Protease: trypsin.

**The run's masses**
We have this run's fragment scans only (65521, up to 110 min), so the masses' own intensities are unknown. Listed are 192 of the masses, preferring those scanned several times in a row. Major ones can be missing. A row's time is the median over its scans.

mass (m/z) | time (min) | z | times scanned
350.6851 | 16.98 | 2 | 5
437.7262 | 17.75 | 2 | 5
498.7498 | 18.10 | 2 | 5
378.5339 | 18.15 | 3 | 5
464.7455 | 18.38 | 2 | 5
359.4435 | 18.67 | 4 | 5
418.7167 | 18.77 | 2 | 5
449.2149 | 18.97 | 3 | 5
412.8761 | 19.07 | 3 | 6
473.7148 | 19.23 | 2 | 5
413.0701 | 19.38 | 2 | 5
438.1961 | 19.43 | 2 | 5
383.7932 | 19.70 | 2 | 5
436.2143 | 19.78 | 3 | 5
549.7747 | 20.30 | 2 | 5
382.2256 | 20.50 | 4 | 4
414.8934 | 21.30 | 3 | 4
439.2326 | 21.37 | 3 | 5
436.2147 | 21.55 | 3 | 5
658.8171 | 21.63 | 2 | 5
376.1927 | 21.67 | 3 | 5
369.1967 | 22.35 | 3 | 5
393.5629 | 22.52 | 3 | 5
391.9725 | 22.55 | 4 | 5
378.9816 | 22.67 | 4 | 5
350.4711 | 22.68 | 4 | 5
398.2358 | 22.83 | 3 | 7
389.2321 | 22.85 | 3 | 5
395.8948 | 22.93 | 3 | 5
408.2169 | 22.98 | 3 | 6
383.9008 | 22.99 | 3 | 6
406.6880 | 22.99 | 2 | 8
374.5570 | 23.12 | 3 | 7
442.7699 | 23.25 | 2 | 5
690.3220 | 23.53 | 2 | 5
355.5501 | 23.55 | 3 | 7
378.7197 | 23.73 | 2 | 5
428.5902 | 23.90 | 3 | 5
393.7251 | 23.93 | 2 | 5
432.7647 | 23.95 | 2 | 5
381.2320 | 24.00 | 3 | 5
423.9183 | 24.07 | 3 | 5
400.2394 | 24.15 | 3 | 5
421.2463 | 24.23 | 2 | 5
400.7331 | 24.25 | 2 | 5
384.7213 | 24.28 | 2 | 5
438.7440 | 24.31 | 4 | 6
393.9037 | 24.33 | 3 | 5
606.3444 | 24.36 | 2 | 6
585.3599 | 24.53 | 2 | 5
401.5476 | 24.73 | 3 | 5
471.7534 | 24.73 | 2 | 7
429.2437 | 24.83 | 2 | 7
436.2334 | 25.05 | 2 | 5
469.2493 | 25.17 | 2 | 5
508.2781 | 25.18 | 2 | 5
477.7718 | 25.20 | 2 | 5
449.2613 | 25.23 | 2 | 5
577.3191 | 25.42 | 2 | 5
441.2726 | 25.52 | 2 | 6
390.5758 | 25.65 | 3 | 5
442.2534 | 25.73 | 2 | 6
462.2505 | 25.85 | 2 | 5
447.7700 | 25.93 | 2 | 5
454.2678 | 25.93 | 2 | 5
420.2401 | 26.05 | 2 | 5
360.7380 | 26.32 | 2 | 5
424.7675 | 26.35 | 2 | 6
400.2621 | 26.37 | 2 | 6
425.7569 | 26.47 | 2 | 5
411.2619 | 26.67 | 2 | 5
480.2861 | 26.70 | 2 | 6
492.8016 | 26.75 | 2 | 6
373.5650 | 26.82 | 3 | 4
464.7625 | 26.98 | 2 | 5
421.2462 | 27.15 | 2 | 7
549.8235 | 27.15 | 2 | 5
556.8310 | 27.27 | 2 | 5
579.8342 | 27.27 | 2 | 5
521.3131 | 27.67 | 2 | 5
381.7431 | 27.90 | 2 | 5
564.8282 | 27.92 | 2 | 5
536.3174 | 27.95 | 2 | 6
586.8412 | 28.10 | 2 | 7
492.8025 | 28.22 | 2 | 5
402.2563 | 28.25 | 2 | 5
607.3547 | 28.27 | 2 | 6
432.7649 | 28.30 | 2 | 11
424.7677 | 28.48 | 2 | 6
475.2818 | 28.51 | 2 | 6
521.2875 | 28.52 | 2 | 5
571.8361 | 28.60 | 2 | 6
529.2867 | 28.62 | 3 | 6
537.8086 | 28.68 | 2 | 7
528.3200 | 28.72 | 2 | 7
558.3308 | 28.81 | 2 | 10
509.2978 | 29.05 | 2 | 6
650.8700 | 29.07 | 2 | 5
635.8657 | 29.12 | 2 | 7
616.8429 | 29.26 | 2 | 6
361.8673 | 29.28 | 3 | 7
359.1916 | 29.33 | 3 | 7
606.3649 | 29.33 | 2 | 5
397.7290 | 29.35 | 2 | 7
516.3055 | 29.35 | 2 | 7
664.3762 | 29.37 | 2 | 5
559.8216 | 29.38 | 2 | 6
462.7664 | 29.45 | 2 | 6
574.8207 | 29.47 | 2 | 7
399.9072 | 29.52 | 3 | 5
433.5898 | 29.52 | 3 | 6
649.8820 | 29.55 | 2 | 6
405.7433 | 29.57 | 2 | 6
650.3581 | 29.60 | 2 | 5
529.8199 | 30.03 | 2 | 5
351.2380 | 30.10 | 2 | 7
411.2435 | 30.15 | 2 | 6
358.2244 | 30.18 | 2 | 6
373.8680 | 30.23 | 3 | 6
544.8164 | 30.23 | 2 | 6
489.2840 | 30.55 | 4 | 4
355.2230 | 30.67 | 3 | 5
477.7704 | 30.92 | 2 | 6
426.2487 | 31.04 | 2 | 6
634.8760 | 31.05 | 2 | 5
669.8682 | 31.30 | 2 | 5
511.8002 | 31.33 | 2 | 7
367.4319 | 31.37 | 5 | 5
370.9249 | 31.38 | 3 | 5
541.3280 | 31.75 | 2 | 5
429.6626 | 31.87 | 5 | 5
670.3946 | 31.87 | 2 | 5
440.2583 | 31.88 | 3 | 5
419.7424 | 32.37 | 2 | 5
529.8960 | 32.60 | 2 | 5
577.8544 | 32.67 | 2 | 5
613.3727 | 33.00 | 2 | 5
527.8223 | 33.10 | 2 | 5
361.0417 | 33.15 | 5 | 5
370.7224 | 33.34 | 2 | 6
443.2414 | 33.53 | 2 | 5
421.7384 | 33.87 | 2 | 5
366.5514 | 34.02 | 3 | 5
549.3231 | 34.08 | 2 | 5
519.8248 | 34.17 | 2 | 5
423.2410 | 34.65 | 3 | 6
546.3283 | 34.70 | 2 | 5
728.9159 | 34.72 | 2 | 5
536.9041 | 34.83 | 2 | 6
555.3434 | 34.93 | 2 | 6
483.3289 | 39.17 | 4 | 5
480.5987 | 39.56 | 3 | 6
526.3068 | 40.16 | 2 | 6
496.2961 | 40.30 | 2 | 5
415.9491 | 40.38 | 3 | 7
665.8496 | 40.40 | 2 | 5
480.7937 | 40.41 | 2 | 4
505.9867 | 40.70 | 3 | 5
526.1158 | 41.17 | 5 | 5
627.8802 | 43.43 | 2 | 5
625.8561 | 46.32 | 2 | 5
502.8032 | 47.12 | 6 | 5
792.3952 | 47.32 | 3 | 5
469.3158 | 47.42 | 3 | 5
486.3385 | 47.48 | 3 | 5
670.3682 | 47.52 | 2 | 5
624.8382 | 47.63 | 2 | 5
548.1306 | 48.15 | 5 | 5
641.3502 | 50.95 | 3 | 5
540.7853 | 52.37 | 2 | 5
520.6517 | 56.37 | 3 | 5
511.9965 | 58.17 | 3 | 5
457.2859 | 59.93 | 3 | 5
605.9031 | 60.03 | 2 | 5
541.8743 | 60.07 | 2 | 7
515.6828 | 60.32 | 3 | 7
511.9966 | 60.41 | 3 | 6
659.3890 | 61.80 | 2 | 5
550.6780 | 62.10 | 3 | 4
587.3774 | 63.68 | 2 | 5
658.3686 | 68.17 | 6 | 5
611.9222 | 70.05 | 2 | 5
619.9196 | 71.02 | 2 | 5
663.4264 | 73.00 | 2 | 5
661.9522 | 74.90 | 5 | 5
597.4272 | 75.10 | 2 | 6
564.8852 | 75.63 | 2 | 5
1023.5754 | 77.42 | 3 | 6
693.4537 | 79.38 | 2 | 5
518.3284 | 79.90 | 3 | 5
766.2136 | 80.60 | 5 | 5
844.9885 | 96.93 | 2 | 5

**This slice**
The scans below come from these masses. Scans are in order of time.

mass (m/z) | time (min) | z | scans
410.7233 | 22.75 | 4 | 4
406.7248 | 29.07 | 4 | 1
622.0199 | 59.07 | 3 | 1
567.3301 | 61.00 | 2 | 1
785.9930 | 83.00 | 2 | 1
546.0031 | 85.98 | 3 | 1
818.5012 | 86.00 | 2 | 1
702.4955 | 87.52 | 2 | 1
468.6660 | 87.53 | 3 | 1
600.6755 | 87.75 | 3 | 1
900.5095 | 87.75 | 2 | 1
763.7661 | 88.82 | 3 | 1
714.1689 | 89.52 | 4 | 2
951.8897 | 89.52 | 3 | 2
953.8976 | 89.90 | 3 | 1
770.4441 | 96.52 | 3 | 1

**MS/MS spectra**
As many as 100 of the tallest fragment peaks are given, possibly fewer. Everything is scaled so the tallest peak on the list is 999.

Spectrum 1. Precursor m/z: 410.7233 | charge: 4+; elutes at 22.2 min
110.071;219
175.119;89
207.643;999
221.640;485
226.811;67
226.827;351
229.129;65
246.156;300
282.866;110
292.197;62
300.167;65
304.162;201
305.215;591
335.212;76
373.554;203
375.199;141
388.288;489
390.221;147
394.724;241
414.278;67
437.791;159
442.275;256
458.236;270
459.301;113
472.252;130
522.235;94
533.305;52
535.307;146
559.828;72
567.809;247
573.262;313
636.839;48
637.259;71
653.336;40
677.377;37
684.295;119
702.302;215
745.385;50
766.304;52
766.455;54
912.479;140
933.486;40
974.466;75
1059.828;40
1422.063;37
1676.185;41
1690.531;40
Interpretation: [TMTpro]-HK[TMTpro]EDM[Oxidation]EAR
Posterior probability: 99%
Also possible: none in contention
Explained peaks:
y1	175.119
y2	246.156
y3	375.199
y4	522.235
y5	637.259
y6	766.304
b1	442.275
b1++	221.640
b2++	437.791
b2+++	292.197
b3+++	335.212
b4++	559.828
b4+++	373.554
y2-NH3	229.129
y4-CH4SO	458.236
y5-CH4SO	573.262
y6-CH4SO	702.302
a1	414.278
precursor-CH4SO++++	394.724
internal-K[TMTpro]ED	677.377
imm. H	110.071
intact tag	305.215

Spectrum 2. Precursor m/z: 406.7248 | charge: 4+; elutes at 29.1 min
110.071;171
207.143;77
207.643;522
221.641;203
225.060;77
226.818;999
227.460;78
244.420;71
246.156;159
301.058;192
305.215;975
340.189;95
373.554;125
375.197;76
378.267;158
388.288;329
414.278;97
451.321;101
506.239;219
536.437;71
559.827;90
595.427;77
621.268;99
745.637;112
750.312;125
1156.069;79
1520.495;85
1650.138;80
Compared with scan 1, the neutral mass is about 15.99 Da lighter. The peaks in common include scan 1's b1++, b4++, b4+++, y2 and y3. Shifted by that mass: scan 1's y4 to 506.239, y5 to 621.268, y6 to 750.312.
Interpretation: [TMTpro]-HK[TMTpro]EDMEAR
Posterior probability: 99%
Also possible: none in contention
Explained peaks:
y2	246.156
y3	375.197
y4	506.239
y5	621.268
y6	750.312
b1++	221.641
b4++	559.827
b4+++	373.554
a1	414.278
imm. H	110.071
intact tag	305.215

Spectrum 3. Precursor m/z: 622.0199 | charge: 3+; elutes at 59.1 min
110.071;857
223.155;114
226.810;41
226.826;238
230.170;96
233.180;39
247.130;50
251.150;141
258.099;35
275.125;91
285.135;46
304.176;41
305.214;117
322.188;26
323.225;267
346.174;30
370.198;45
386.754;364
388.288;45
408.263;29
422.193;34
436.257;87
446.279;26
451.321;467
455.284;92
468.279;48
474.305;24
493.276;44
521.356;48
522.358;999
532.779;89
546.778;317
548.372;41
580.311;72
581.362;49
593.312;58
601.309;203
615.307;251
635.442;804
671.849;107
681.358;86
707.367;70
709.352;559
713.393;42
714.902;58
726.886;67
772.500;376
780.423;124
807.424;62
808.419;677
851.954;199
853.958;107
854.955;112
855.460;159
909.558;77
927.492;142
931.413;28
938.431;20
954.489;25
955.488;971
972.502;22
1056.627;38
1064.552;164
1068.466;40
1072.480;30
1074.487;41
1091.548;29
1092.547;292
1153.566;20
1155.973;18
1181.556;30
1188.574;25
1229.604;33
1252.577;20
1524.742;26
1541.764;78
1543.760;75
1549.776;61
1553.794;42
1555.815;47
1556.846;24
Interpretation: [TMTpro]-MGSEVFHHLAK[TMTpro]
Posterior probability: 99%
Also possible: none in contention
Explained peaks:
y1	451.321
y2	522.358
y3	635.442
y4	772.500
y4++	386.754
y5	909.558
y5++	455.284
y6	1056.627
y10++	714.902
b1	436.257
b2	493.276
b3	580.311
b4	709.352
b5	808.419
b6	955.488
b7	1092.547
b7++	546.778
b8	1229.604
b8++	615.307
b9++	671.849
b10++	707.367
a1	408.263
a4	681.358
a5	780.423
a6	927.492
a7	1064.552
internal-HL-CO	223.155
internal-HH-CO	247.130
internal-HL	251.150
internal-HH	275.125
internal-FH	285.135
internal-HLA	322.188
internal-FHH	422.193
imm. H	110.071
intact tag	305.214

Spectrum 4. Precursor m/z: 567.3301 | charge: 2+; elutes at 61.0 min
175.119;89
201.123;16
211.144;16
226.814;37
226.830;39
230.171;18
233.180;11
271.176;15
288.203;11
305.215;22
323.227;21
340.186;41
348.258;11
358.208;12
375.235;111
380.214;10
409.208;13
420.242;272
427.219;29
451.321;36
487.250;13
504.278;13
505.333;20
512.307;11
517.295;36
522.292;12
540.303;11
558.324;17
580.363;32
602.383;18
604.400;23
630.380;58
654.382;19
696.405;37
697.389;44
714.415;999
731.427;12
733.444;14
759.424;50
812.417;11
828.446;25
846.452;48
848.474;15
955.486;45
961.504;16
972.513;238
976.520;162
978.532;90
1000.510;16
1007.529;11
Interpretation: [TMTpro]-DPIESIR
Posterior probability: 75%
Also possible: [TMTpro]-DPLESLR, 25%
Explained peaks for the first candidate:
y1	175.119
y2	288.203
y3	375.235
y4	504.278
y6	714.415
b1	420.242
b2	517.295
b3	630.380
b4	759.424
b5	846.452
y2-NH3	271.176
y3-NH3	358.208
y4-NH3	487.250
y6-H2O	696.405
y6-NH3	697.389
b5-H2O	828.446
a3	602.383
a4	731.427
precursor-H2O++	558.324
internal-SI	201.123
internal-PI	211.144
internal-PIE	340.186
internal-PIES	427.219
internal-PIESI	540.303
intact tag	305.215

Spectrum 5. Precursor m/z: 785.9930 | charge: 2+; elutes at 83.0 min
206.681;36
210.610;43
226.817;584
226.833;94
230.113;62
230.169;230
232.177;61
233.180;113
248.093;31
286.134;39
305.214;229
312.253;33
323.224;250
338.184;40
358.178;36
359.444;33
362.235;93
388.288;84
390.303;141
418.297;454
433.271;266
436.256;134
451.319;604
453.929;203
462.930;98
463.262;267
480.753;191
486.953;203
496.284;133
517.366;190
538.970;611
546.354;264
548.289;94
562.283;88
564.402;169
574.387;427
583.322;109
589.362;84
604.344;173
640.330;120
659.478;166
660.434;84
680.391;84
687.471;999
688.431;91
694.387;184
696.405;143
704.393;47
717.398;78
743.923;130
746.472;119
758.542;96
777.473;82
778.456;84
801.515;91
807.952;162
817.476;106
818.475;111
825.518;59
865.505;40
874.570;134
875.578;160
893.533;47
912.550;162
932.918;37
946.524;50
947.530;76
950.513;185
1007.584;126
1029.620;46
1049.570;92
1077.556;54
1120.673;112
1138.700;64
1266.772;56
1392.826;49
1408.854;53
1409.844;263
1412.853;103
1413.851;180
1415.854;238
Interpretation: [TMTpro]-GAILSFNLK[TMTpro]
Posterior probability: 99%
Also possible: none in contention
Explained peaks:
y1	451.319
y2	564.402
y4	825.518
y5	912.550
y7	1138.700
b1	362.235
b2	433.271
b3	546.354
b5	746.472
b6	893.533
b7	1007.584
b8	1120.673
y3-H2O	660.434
precursor-NH3++	777.473
intact tag	305.214

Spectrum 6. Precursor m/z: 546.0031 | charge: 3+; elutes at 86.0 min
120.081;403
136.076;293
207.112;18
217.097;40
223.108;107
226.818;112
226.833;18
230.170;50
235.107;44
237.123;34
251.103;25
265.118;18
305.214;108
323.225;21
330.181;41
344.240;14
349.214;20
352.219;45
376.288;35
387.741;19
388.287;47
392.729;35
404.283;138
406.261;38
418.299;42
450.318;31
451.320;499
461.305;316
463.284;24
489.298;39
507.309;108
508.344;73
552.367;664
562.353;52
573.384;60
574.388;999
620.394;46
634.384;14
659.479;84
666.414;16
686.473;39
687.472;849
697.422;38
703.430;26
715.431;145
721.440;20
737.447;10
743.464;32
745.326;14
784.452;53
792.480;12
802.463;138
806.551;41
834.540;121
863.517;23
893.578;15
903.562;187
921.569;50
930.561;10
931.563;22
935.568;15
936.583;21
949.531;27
Interpretation: [TMTpro]-VGLLFSYTK[TMTpro]
Posterior probability: 99%
Also possible: none in contention
Explained peaks:
y1	451.320
y2	552.367
y3	715.431
y4	802.463
y5	949.531
b1	404.283
b2	461.305
b3	574.388
b4	687.472
b5	834.540
b6	921.569
y3-H2O	697.422
y3-H2O++	349.214
y4-H2O	784.452
y4-H2O++	392.729
b6-H2O	903.562
a1	376.288
a4	659.479
a5	806.551
a6	893.578
internal-FS-CO	207.112
internal-FS-H2O	217.097
internal-SY-CO	223.108
internal-FS	235.107
internal-YT-CO	237.123
internal-SY	251.103
internal-YT	265.118
imm. F	120.081
imm. Y	136.076
intact tag	305.214

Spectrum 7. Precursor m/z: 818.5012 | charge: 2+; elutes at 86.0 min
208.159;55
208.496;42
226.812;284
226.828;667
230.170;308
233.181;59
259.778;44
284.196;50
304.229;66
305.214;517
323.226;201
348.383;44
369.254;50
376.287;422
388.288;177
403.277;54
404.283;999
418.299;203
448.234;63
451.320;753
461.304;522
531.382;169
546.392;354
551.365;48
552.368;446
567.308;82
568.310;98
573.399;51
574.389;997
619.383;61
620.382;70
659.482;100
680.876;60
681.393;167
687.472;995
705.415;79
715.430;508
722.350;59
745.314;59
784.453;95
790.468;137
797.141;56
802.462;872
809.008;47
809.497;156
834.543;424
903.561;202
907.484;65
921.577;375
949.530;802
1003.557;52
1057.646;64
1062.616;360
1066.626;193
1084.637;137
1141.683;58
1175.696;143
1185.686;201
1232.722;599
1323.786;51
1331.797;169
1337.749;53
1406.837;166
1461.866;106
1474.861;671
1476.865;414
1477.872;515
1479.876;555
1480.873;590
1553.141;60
The same neutral mass as scan 6, at another charge and at about the same time. Shared peaks include that scan's b4, b5, b6, y1, y2, y3, y4 and y5.
Interpretation: [TMTpro]-VGLLFSYTK[TMTpro]
Posterior probability: 99%
Also possible: none in contention
Explained peaks:
y1	451.320
y2	552.368
y3	715.430
y4	802.462
y5	949.530
y6	1062.616
y7	1175.696
y8	1232.722
b1	404.283
b2	461.304
b3	574.389
b4	687.472
b5	834.543
b6	921.577
b7	1084.637
b8	1185.686
y4-H2O	784.453
b6-H2O	903.561
b7-H2O	1066.626
a1	376.287
a3	546.392
a4	659.482
precursor-H2O++	809.497
internal-GLL	284.196
intact tag	305.214

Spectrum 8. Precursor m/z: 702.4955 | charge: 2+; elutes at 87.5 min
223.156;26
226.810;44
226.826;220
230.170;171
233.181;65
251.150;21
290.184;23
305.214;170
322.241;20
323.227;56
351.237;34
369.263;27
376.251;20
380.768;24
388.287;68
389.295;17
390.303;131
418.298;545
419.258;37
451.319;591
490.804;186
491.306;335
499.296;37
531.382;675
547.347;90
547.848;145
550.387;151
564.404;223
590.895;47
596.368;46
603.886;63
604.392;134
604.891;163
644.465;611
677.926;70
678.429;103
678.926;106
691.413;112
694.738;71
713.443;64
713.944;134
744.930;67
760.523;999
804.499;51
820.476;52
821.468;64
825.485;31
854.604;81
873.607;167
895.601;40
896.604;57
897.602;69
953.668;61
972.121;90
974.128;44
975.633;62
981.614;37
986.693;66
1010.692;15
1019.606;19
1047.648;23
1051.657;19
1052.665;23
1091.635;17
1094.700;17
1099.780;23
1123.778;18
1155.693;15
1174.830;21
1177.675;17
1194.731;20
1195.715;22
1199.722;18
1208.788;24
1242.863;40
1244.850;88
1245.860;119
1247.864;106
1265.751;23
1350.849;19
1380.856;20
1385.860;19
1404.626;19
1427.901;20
Interpretation: [TMTpro]-LIIPLVK[TMTpro]
Posterior probability: 80%
Also possible: another sequence or form, 20%
Explained peaks:
y1	451.319
y2	550.387
y4	760.523
y4++	380.768
y5	873.607
y6	986.693
b1	418.298
b2	531.382
b3	644.465
b5	854.604
b6	953.668
a1	390.303
intact tag	305.214

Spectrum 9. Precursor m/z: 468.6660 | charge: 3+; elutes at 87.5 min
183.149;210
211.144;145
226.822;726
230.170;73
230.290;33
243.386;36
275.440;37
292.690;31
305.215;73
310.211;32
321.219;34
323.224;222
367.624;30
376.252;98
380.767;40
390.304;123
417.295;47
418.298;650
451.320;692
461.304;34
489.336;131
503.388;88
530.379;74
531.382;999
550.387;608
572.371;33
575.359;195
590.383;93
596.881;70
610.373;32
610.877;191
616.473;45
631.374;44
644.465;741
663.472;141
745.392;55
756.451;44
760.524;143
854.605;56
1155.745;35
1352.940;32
Interpretation: [TMTpro]-LIIPLVK[TMTpro]
Posterior probability: 99%
Also possible: none in contention
Explained peaks:
y1	451.320
y2	550.387
y3	663.472
y4	760.524
y4++	380.767
b1	418.298
b2	531.382
b3	644.465
b5	854.605
a1	390.304
a2	503.388
a3	616.473
internal-IP-CO	183.149
internal-IP	211.144
internal-PLV	310.211
intact tag	305.215

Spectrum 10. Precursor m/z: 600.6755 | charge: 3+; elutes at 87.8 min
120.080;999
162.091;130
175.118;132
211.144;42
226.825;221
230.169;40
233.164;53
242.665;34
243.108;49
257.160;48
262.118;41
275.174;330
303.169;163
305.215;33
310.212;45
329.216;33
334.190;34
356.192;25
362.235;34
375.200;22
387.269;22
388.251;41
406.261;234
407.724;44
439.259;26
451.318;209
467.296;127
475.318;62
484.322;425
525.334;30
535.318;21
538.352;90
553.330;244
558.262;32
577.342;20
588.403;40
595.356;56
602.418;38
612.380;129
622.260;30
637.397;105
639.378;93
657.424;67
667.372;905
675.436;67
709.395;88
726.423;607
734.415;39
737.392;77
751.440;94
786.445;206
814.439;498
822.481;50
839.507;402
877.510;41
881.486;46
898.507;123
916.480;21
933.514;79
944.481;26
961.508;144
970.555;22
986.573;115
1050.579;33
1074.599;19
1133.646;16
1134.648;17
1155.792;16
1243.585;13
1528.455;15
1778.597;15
Interpretation: [TMTpro]-TFNFFINQPLVR
Posterior probability: 50%
Also possible: [TMTpro]-TFNFFLNQPLVR, 50%
Explained peaks for the first candidate:
y1	175.118
y3	387.269
y4	484.322
y4++	242.665
y5	612.380
y6	726.423
y7	839.507
y8	986.573
y9	1133.646
b1	406.261
b2	553.330
b3	667.372
b4	814.439
b5	961.508
b6	1074.599
y2-NH3	257.160
y4-NH3	467.296
y5-NH3	595.356
y6-NH3	709.395
y7-NH3	822.481
b2-H2O	535.318
b5-NH3	944.481
a2	525.334
a3	639.378
a4	786.445
a5	933.514
internal-PL	211.144
internal-NQ	243.108
internal-FN	262.118
internal-PLV	310.212
internal-INQ	356.192
internal-FIN	375.200
imm. F	120.080
intact tag	305.215
y9 isotope	1134.648

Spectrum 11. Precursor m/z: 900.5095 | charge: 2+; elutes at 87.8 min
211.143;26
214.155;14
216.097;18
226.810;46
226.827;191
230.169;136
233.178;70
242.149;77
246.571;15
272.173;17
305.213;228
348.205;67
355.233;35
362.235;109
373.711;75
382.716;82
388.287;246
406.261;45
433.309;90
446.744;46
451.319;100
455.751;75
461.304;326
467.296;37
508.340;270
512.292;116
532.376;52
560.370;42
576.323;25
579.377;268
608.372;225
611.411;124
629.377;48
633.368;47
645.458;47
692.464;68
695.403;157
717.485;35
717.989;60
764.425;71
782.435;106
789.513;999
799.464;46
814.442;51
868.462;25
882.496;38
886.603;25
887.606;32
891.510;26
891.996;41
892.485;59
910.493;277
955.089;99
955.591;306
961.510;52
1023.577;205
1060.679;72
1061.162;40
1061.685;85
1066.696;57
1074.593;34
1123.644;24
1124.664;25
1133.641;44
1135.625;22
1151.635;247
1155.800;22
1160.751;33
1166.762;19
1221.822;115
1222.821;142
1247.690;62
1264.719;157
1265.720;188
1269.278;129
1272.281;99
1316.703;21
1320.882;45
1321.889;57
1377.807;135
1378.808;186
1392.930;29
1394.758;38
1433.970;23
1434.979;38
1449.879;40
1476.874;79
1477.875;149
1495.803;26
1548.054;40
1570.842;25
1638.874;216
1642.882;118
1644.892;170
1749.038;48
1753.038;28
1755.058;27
Interpretation: [TMTpro]-TFNFFINQPLVR
Posterior probability: 45%
Also possible: [TMTpro]-TFNFFLNQPLVR, 45%
Explained peaks for the first candidate:
y9	1133.641
y10	1247.690
y11	1394.758
b1	406.261
b4	814.442
b5	961.510
b6	1074.593
b8	1316.703
y4-NH3	467.296
precursor-H2O++	891.510
precursor-NH3++	891.996
intact tag	305.213

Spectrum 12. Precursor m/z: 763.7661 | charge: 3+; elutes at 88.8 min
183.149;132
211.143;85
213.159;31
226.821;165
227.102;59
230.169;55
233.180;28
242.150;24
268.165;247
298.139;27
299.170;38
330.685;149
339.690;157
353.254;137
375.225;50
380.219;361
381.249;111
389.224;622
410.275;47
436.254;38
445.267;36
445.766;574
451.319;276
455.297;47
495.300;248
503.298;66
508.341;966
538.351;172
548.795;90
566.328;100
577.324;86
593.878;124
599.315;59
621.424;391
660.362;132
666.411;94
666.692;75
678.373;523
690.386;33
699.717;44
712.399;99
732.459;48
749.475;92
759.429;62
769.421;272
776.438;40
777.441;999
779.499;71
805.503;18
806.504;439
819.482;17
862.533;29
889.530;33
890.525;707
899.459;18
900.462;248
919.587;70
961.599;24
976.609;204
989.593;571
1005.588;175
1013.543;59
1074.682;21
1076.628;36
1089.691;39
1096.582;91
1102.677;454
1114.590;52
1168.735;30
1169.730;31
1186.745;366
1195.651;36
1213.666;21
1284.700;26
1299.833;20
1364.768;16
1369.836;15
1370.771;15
Interpretation: [TMTpro]-MYLGMLTVAPELQSK[TMTpro]
Posterior probability: 99%
Also possible: none in contention
Explained peaks:
y1	451.319
y2	538.351
y3	666.411
y4	779.499
y6	1005.588
y6++	503.298
y7	1076.628
b1	436.254
b2	599.315
b3	712.399
b4	769.421
b5	900.462
b6	1013.543
b7	1114.590
b8	1213.666
b9	1284.700
y4-H2O++	381.249
y5-H2O	890.525
y5-H2O++	445.766
b7-H2O	1096.582
b8-H2O	1195.651
internal-VAP	268.165
internal-APE	298.139
Probable second peptide in the scan: [TMTpro]-GTNTVIVLPIGIGQLGK[TMTpro] [z=3] - y2 508.341, b3 577.324, y3 621.424, b4 678.373, b5 777.441, y5 806.504, y6 919.587, y7 976.609, b7 989.593, y8 1089.691, b8 1102.677, y9 1186.745, y10 1299.833, b11 1369.836

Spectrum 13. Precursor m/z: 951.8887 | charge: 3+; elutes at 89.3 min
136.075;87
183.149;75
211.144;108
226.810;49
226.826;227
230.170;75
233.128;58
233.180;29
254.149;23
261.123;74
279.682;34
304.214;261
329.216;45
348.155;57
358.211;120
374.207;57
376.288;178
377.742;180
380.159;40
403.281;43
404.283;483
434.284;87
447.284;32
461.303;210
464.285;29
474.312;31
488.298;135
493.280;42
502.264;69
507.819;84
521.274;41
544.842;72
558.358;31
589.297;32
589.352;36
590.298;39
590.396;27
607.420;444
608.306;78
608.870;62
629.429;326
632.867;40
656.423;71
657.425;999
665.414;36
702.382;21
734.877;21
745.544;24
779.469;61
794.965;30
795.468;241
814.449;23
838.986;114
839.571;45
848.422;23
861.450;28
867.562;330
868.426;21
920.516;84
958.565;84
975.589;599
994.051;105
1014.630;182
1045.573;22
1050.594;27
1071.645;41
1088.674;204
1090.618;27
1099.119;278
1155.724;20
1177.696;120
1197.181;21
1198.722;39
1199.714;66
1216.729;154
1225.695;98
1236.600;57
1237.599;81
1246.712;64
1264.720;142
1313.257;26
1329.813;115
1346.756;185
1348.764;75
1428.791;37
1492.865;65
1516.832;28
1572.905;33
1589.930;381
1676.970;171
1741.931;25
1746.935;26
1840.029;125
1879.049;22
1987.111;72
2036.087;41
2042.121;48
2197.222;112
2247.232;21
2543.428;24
Interpretation: [TMTpro]-VGPVPIFYSPYLQLPVGDK[TMTpro]R
Posterior probability: 99%
Also possible: none in contention
Explained peaks:
y2	607.420
y2++	304.214
y4	779.469
y6	975.589
y6++	488.298
y7	1088.674
y7++	544.842
y8	1216.729
y8++	608.870
y9	1329.813
y9++	665.414
y11	1589.930
y11++	795.468
y12	1676.970
y12++	838.986
y13	1840.029
y13++	920.516
y14	1987.111
y14++	994.051
y15++	1050.594
y16	2197.222
y16++	1099.119
y18++	1197.181
y19++	1225.695
b1	404.283
b2	461.303
b3	558.358
b4	657.425
b6	867.562
b7	1014.630
b8	1177.696
b9	1264.720
b18	2247.232
y2-NH3	590.396
y6-NH3	958.565
y7-NH3	1071.645
y8-H2O	1198.722
y8-NH3	1199.714
y11-NH3	1572.905
b9-H2O	1246.712
a1	376.288
a4	629.429
a6	839.571
internal-PI-CO	183.149
internal-PI	211.144
internal-PY-CO	233.128
internal-GPV	254.149
internal-PY	261.123
internal-YSP	348.155
internal-PIF	358.211
internal-PYL	374.207
internal-PYLQ	502.264
internal-PIFY	521.274
internal-PIFYS	608.306
imm. Y	136.075

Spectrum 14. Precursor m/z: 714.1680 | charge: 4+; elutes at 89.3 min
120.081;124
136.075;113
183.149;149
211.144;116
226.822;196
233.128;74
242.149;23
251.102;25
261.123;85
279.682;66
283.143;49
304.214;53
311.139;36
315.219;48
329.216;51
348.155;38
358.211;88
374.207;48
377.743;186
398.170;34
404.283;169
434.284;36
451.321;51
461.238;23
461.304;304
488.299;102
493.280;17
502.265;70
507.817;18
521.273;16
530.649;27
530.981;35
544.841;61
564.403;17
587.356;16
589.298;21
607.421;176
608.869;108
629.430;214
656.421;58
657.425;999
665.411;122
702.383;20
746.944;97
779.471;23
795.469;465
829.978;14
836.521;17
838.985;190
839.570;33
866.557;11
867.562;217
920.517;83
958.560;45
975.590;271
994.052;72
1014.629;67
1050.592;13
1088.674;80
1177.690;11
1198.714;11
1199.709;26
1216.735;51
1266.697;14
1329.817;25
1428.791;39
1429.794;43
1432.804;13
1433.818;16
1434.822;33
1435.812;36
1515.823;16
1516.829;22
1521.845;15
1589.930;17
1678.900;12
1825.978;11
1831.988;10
Same neutral mass as scan 13, at another charge and at about the same time. Shared peaks include that scan's y9, y9++, y11, y11++, y12++, y13++, y14++ and y15++.
Interpretation: [TMTpro]-VGPVPIFYSPYLQLPVGDK[TMTpro]R
Posterior probability: 99%
Also possible: none in contention
Explained peaks:
y2	607.421
y2++	304.214
y4	779.471
y6	975.590
y6++	488.299
y7	1088.674
y7++	544.841
y8	1216.735
y8++	608.869
y9	1329.817
y9++	665.411
y10++	746.944
y11	1589.930
y11++	795.469
y11+++	530.649
y12++	838.985
y13++	920.517
y14++	994.052
y15++	1050.592
b1	404.283
b2	461.304
b4	657.425
b6	867.562
b7	1014.629
b8	1177.690
y6-NH3	958.560
y8-H2O	1198.714
y8-NH3	1199.709
y12-H2O++	829.978
a4	629.430
a6	839.570
internal-PI-CO	183.149
internal-PI	211.144
internal-PY-CO	233.128
internal-LQ	242.149
internal-YS	251.102
internal-PY	261.123
internal-FY-CO	283.143
internal-FY	311.139
internal-YSP	348.155
internal-PIF	358.211
internal-PYL	374.207
internal-FYS	398.170
internal-SPYL	461.238
internal-PYLQ	502.265
internal-PIFY	521.273
imm. F	120.081
imm. Y	136.075
y11+++ isotope	530.981

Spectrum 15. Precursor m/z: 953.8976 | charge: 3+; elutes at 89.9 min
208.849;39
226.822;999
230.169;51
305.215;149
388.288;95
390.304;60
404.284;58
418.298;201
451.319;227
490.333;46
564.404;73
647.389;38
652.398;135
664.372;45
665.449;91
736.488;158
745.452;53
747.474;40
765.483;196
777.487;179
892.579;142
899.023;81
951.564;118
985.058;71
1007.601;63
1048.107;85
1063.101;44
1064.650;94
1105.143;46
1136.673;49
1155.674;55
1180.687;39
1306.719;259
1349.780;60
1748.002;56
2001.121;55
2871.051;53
Interpretation: [TMTpro]-IFSIWLGK[TMTpro]PSDDGVATLK[TMTpro]
Posterior probability: 99%
Also possible: none in contention
Explained peaks:
y1	451.319
y2	564.404
y3	665.449
y4	736.488
y6	892.579
y7	1007.601
y10	1306.719
y14++	1048.107
b1	418.298
b3	652.398
b4	765.483
b5	951.564
b6	1064.650
b8++	777.487
b4-H2O	747.474
a1	390.304
internal-GK[TMTpro]	490.333
intact tag	305.215

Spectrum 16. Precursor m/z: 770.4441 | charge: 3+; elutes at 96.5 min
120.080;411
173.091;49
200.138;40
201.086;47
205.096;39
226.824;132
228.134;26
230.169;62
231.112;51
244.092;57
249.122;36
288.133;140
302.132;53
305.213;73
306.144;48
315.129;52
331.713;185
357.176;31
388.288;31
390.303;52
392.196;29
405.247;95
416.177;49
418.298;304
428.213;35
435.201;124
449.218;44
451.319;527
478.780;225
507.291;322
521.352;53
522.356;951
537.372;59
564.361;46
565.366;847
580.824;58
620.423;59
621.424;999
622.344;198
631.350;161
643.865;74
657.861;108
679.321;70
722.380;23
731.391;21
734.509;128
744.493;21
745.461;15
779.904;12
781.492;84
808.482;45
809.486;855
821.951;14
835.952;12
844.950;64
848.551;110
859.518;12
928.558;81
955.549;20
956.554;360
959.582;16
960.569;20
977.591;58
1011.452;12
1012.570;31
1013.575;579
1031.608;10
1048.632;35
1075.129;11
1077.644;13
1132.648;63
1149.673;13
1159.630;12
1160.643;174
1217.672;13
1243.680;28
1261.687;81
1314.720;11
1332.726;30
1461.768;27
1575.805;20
Interpretation: [TMTpro]-LFPFFGFTAENIVAK[TMTpro]
Posterior probability: 99%
Also possible: none in contention
Explained peaks:
y1	451.319
y2	522.356
y3	621.424
y4	734.509
y5	848.551
y6	977.591
y7	1048.632
y8	1149.673
y14+++	631.350
b1	418.298
b2	565.366
b4	809.486
b5	956.554
b6	1013.575
b7	1160.643
b8	1261.687
b9	1332.726
b10	1461.768
b11	1575.805
y6-H2O	959.582
y6-NH3	960.569
y7-NH3	1031.608
y8-NH3	1132.648
b8-H2O	1243.680
b9-H2O	1314.720
a1	390.303
a2	537.372
a4	781.492
a5	928.558
internal-TA	173.091
internal-NI-CO	200.138
internal-AE	201.086
internal-FG	205.096
internal-NI	228.134
internal-FT-H2O	231.112
internal-EN	244.092
internal-FT	249.122
internal-GFT-H2O	288.133
internal-TAE	302.132
internal-GFT	306.144
internal-AEN	315.129
internal-ENI	357.176
internal-FPF	392.196
internal-TAEN	416.177
internal-AENI	428.213
internal-PFFG	449.218
imm. F	120.080
intact tag	305.213

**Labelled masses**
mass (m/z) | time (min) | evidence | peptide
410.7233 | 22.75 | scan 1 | [TMTpro]-HK[TMTpro]EDM[Oxidation]EAR
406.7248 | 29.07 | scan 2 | [TMTpro]-HK[TMTpro]EDMEAR
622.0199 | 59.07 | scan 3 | [TMTpro]-MGSEVFHHLAK[TMTpro]
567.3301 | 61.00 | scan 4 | [TMTpro]-DPIESIR (I or L uncertain)
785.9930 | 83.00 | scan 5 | [TMTpro]-GAILSFNLK[TMTpro]
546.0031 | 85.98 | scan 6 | [TMTpro]-VGLLFSYTK[TMTpro]
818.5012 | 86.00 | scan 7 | [TMTpro]-VGLLFSYTK[TMTpro]
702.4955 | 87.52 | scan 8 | [TMTpro]-LIIPLVK[TMTpro] (uncertain)
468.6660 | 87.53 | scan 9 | [TMTpro]-LIIPLVK[TMTpro]
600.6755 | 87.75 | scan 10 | [TMTpro]-TFNFFINQPLVR (I or L uncertain)
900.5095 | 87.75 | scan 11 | [TMTpro]-TFNFFINQPLVR (I or L uncertain)
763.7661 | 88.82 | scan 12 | [TMTpro]-MYLGMLTVAPELQSK[TMTpro]
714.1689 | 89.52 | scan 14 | [TMTpro]-VGPVPIFYSPYLQLPVGDK[TMTpro]R
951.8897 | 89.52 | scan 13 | [TMTpro]-VGPVPIFYSPYLQLPVGDK[TMTpro]R
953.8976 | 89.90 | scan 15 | [TMTpro]-IFSIWLGK[TMTpro]PSDDGVATLK[TMTpro]
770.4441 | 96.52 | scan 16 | [TMTpro]-LFPFFGFTAENIVAK[TMTpro]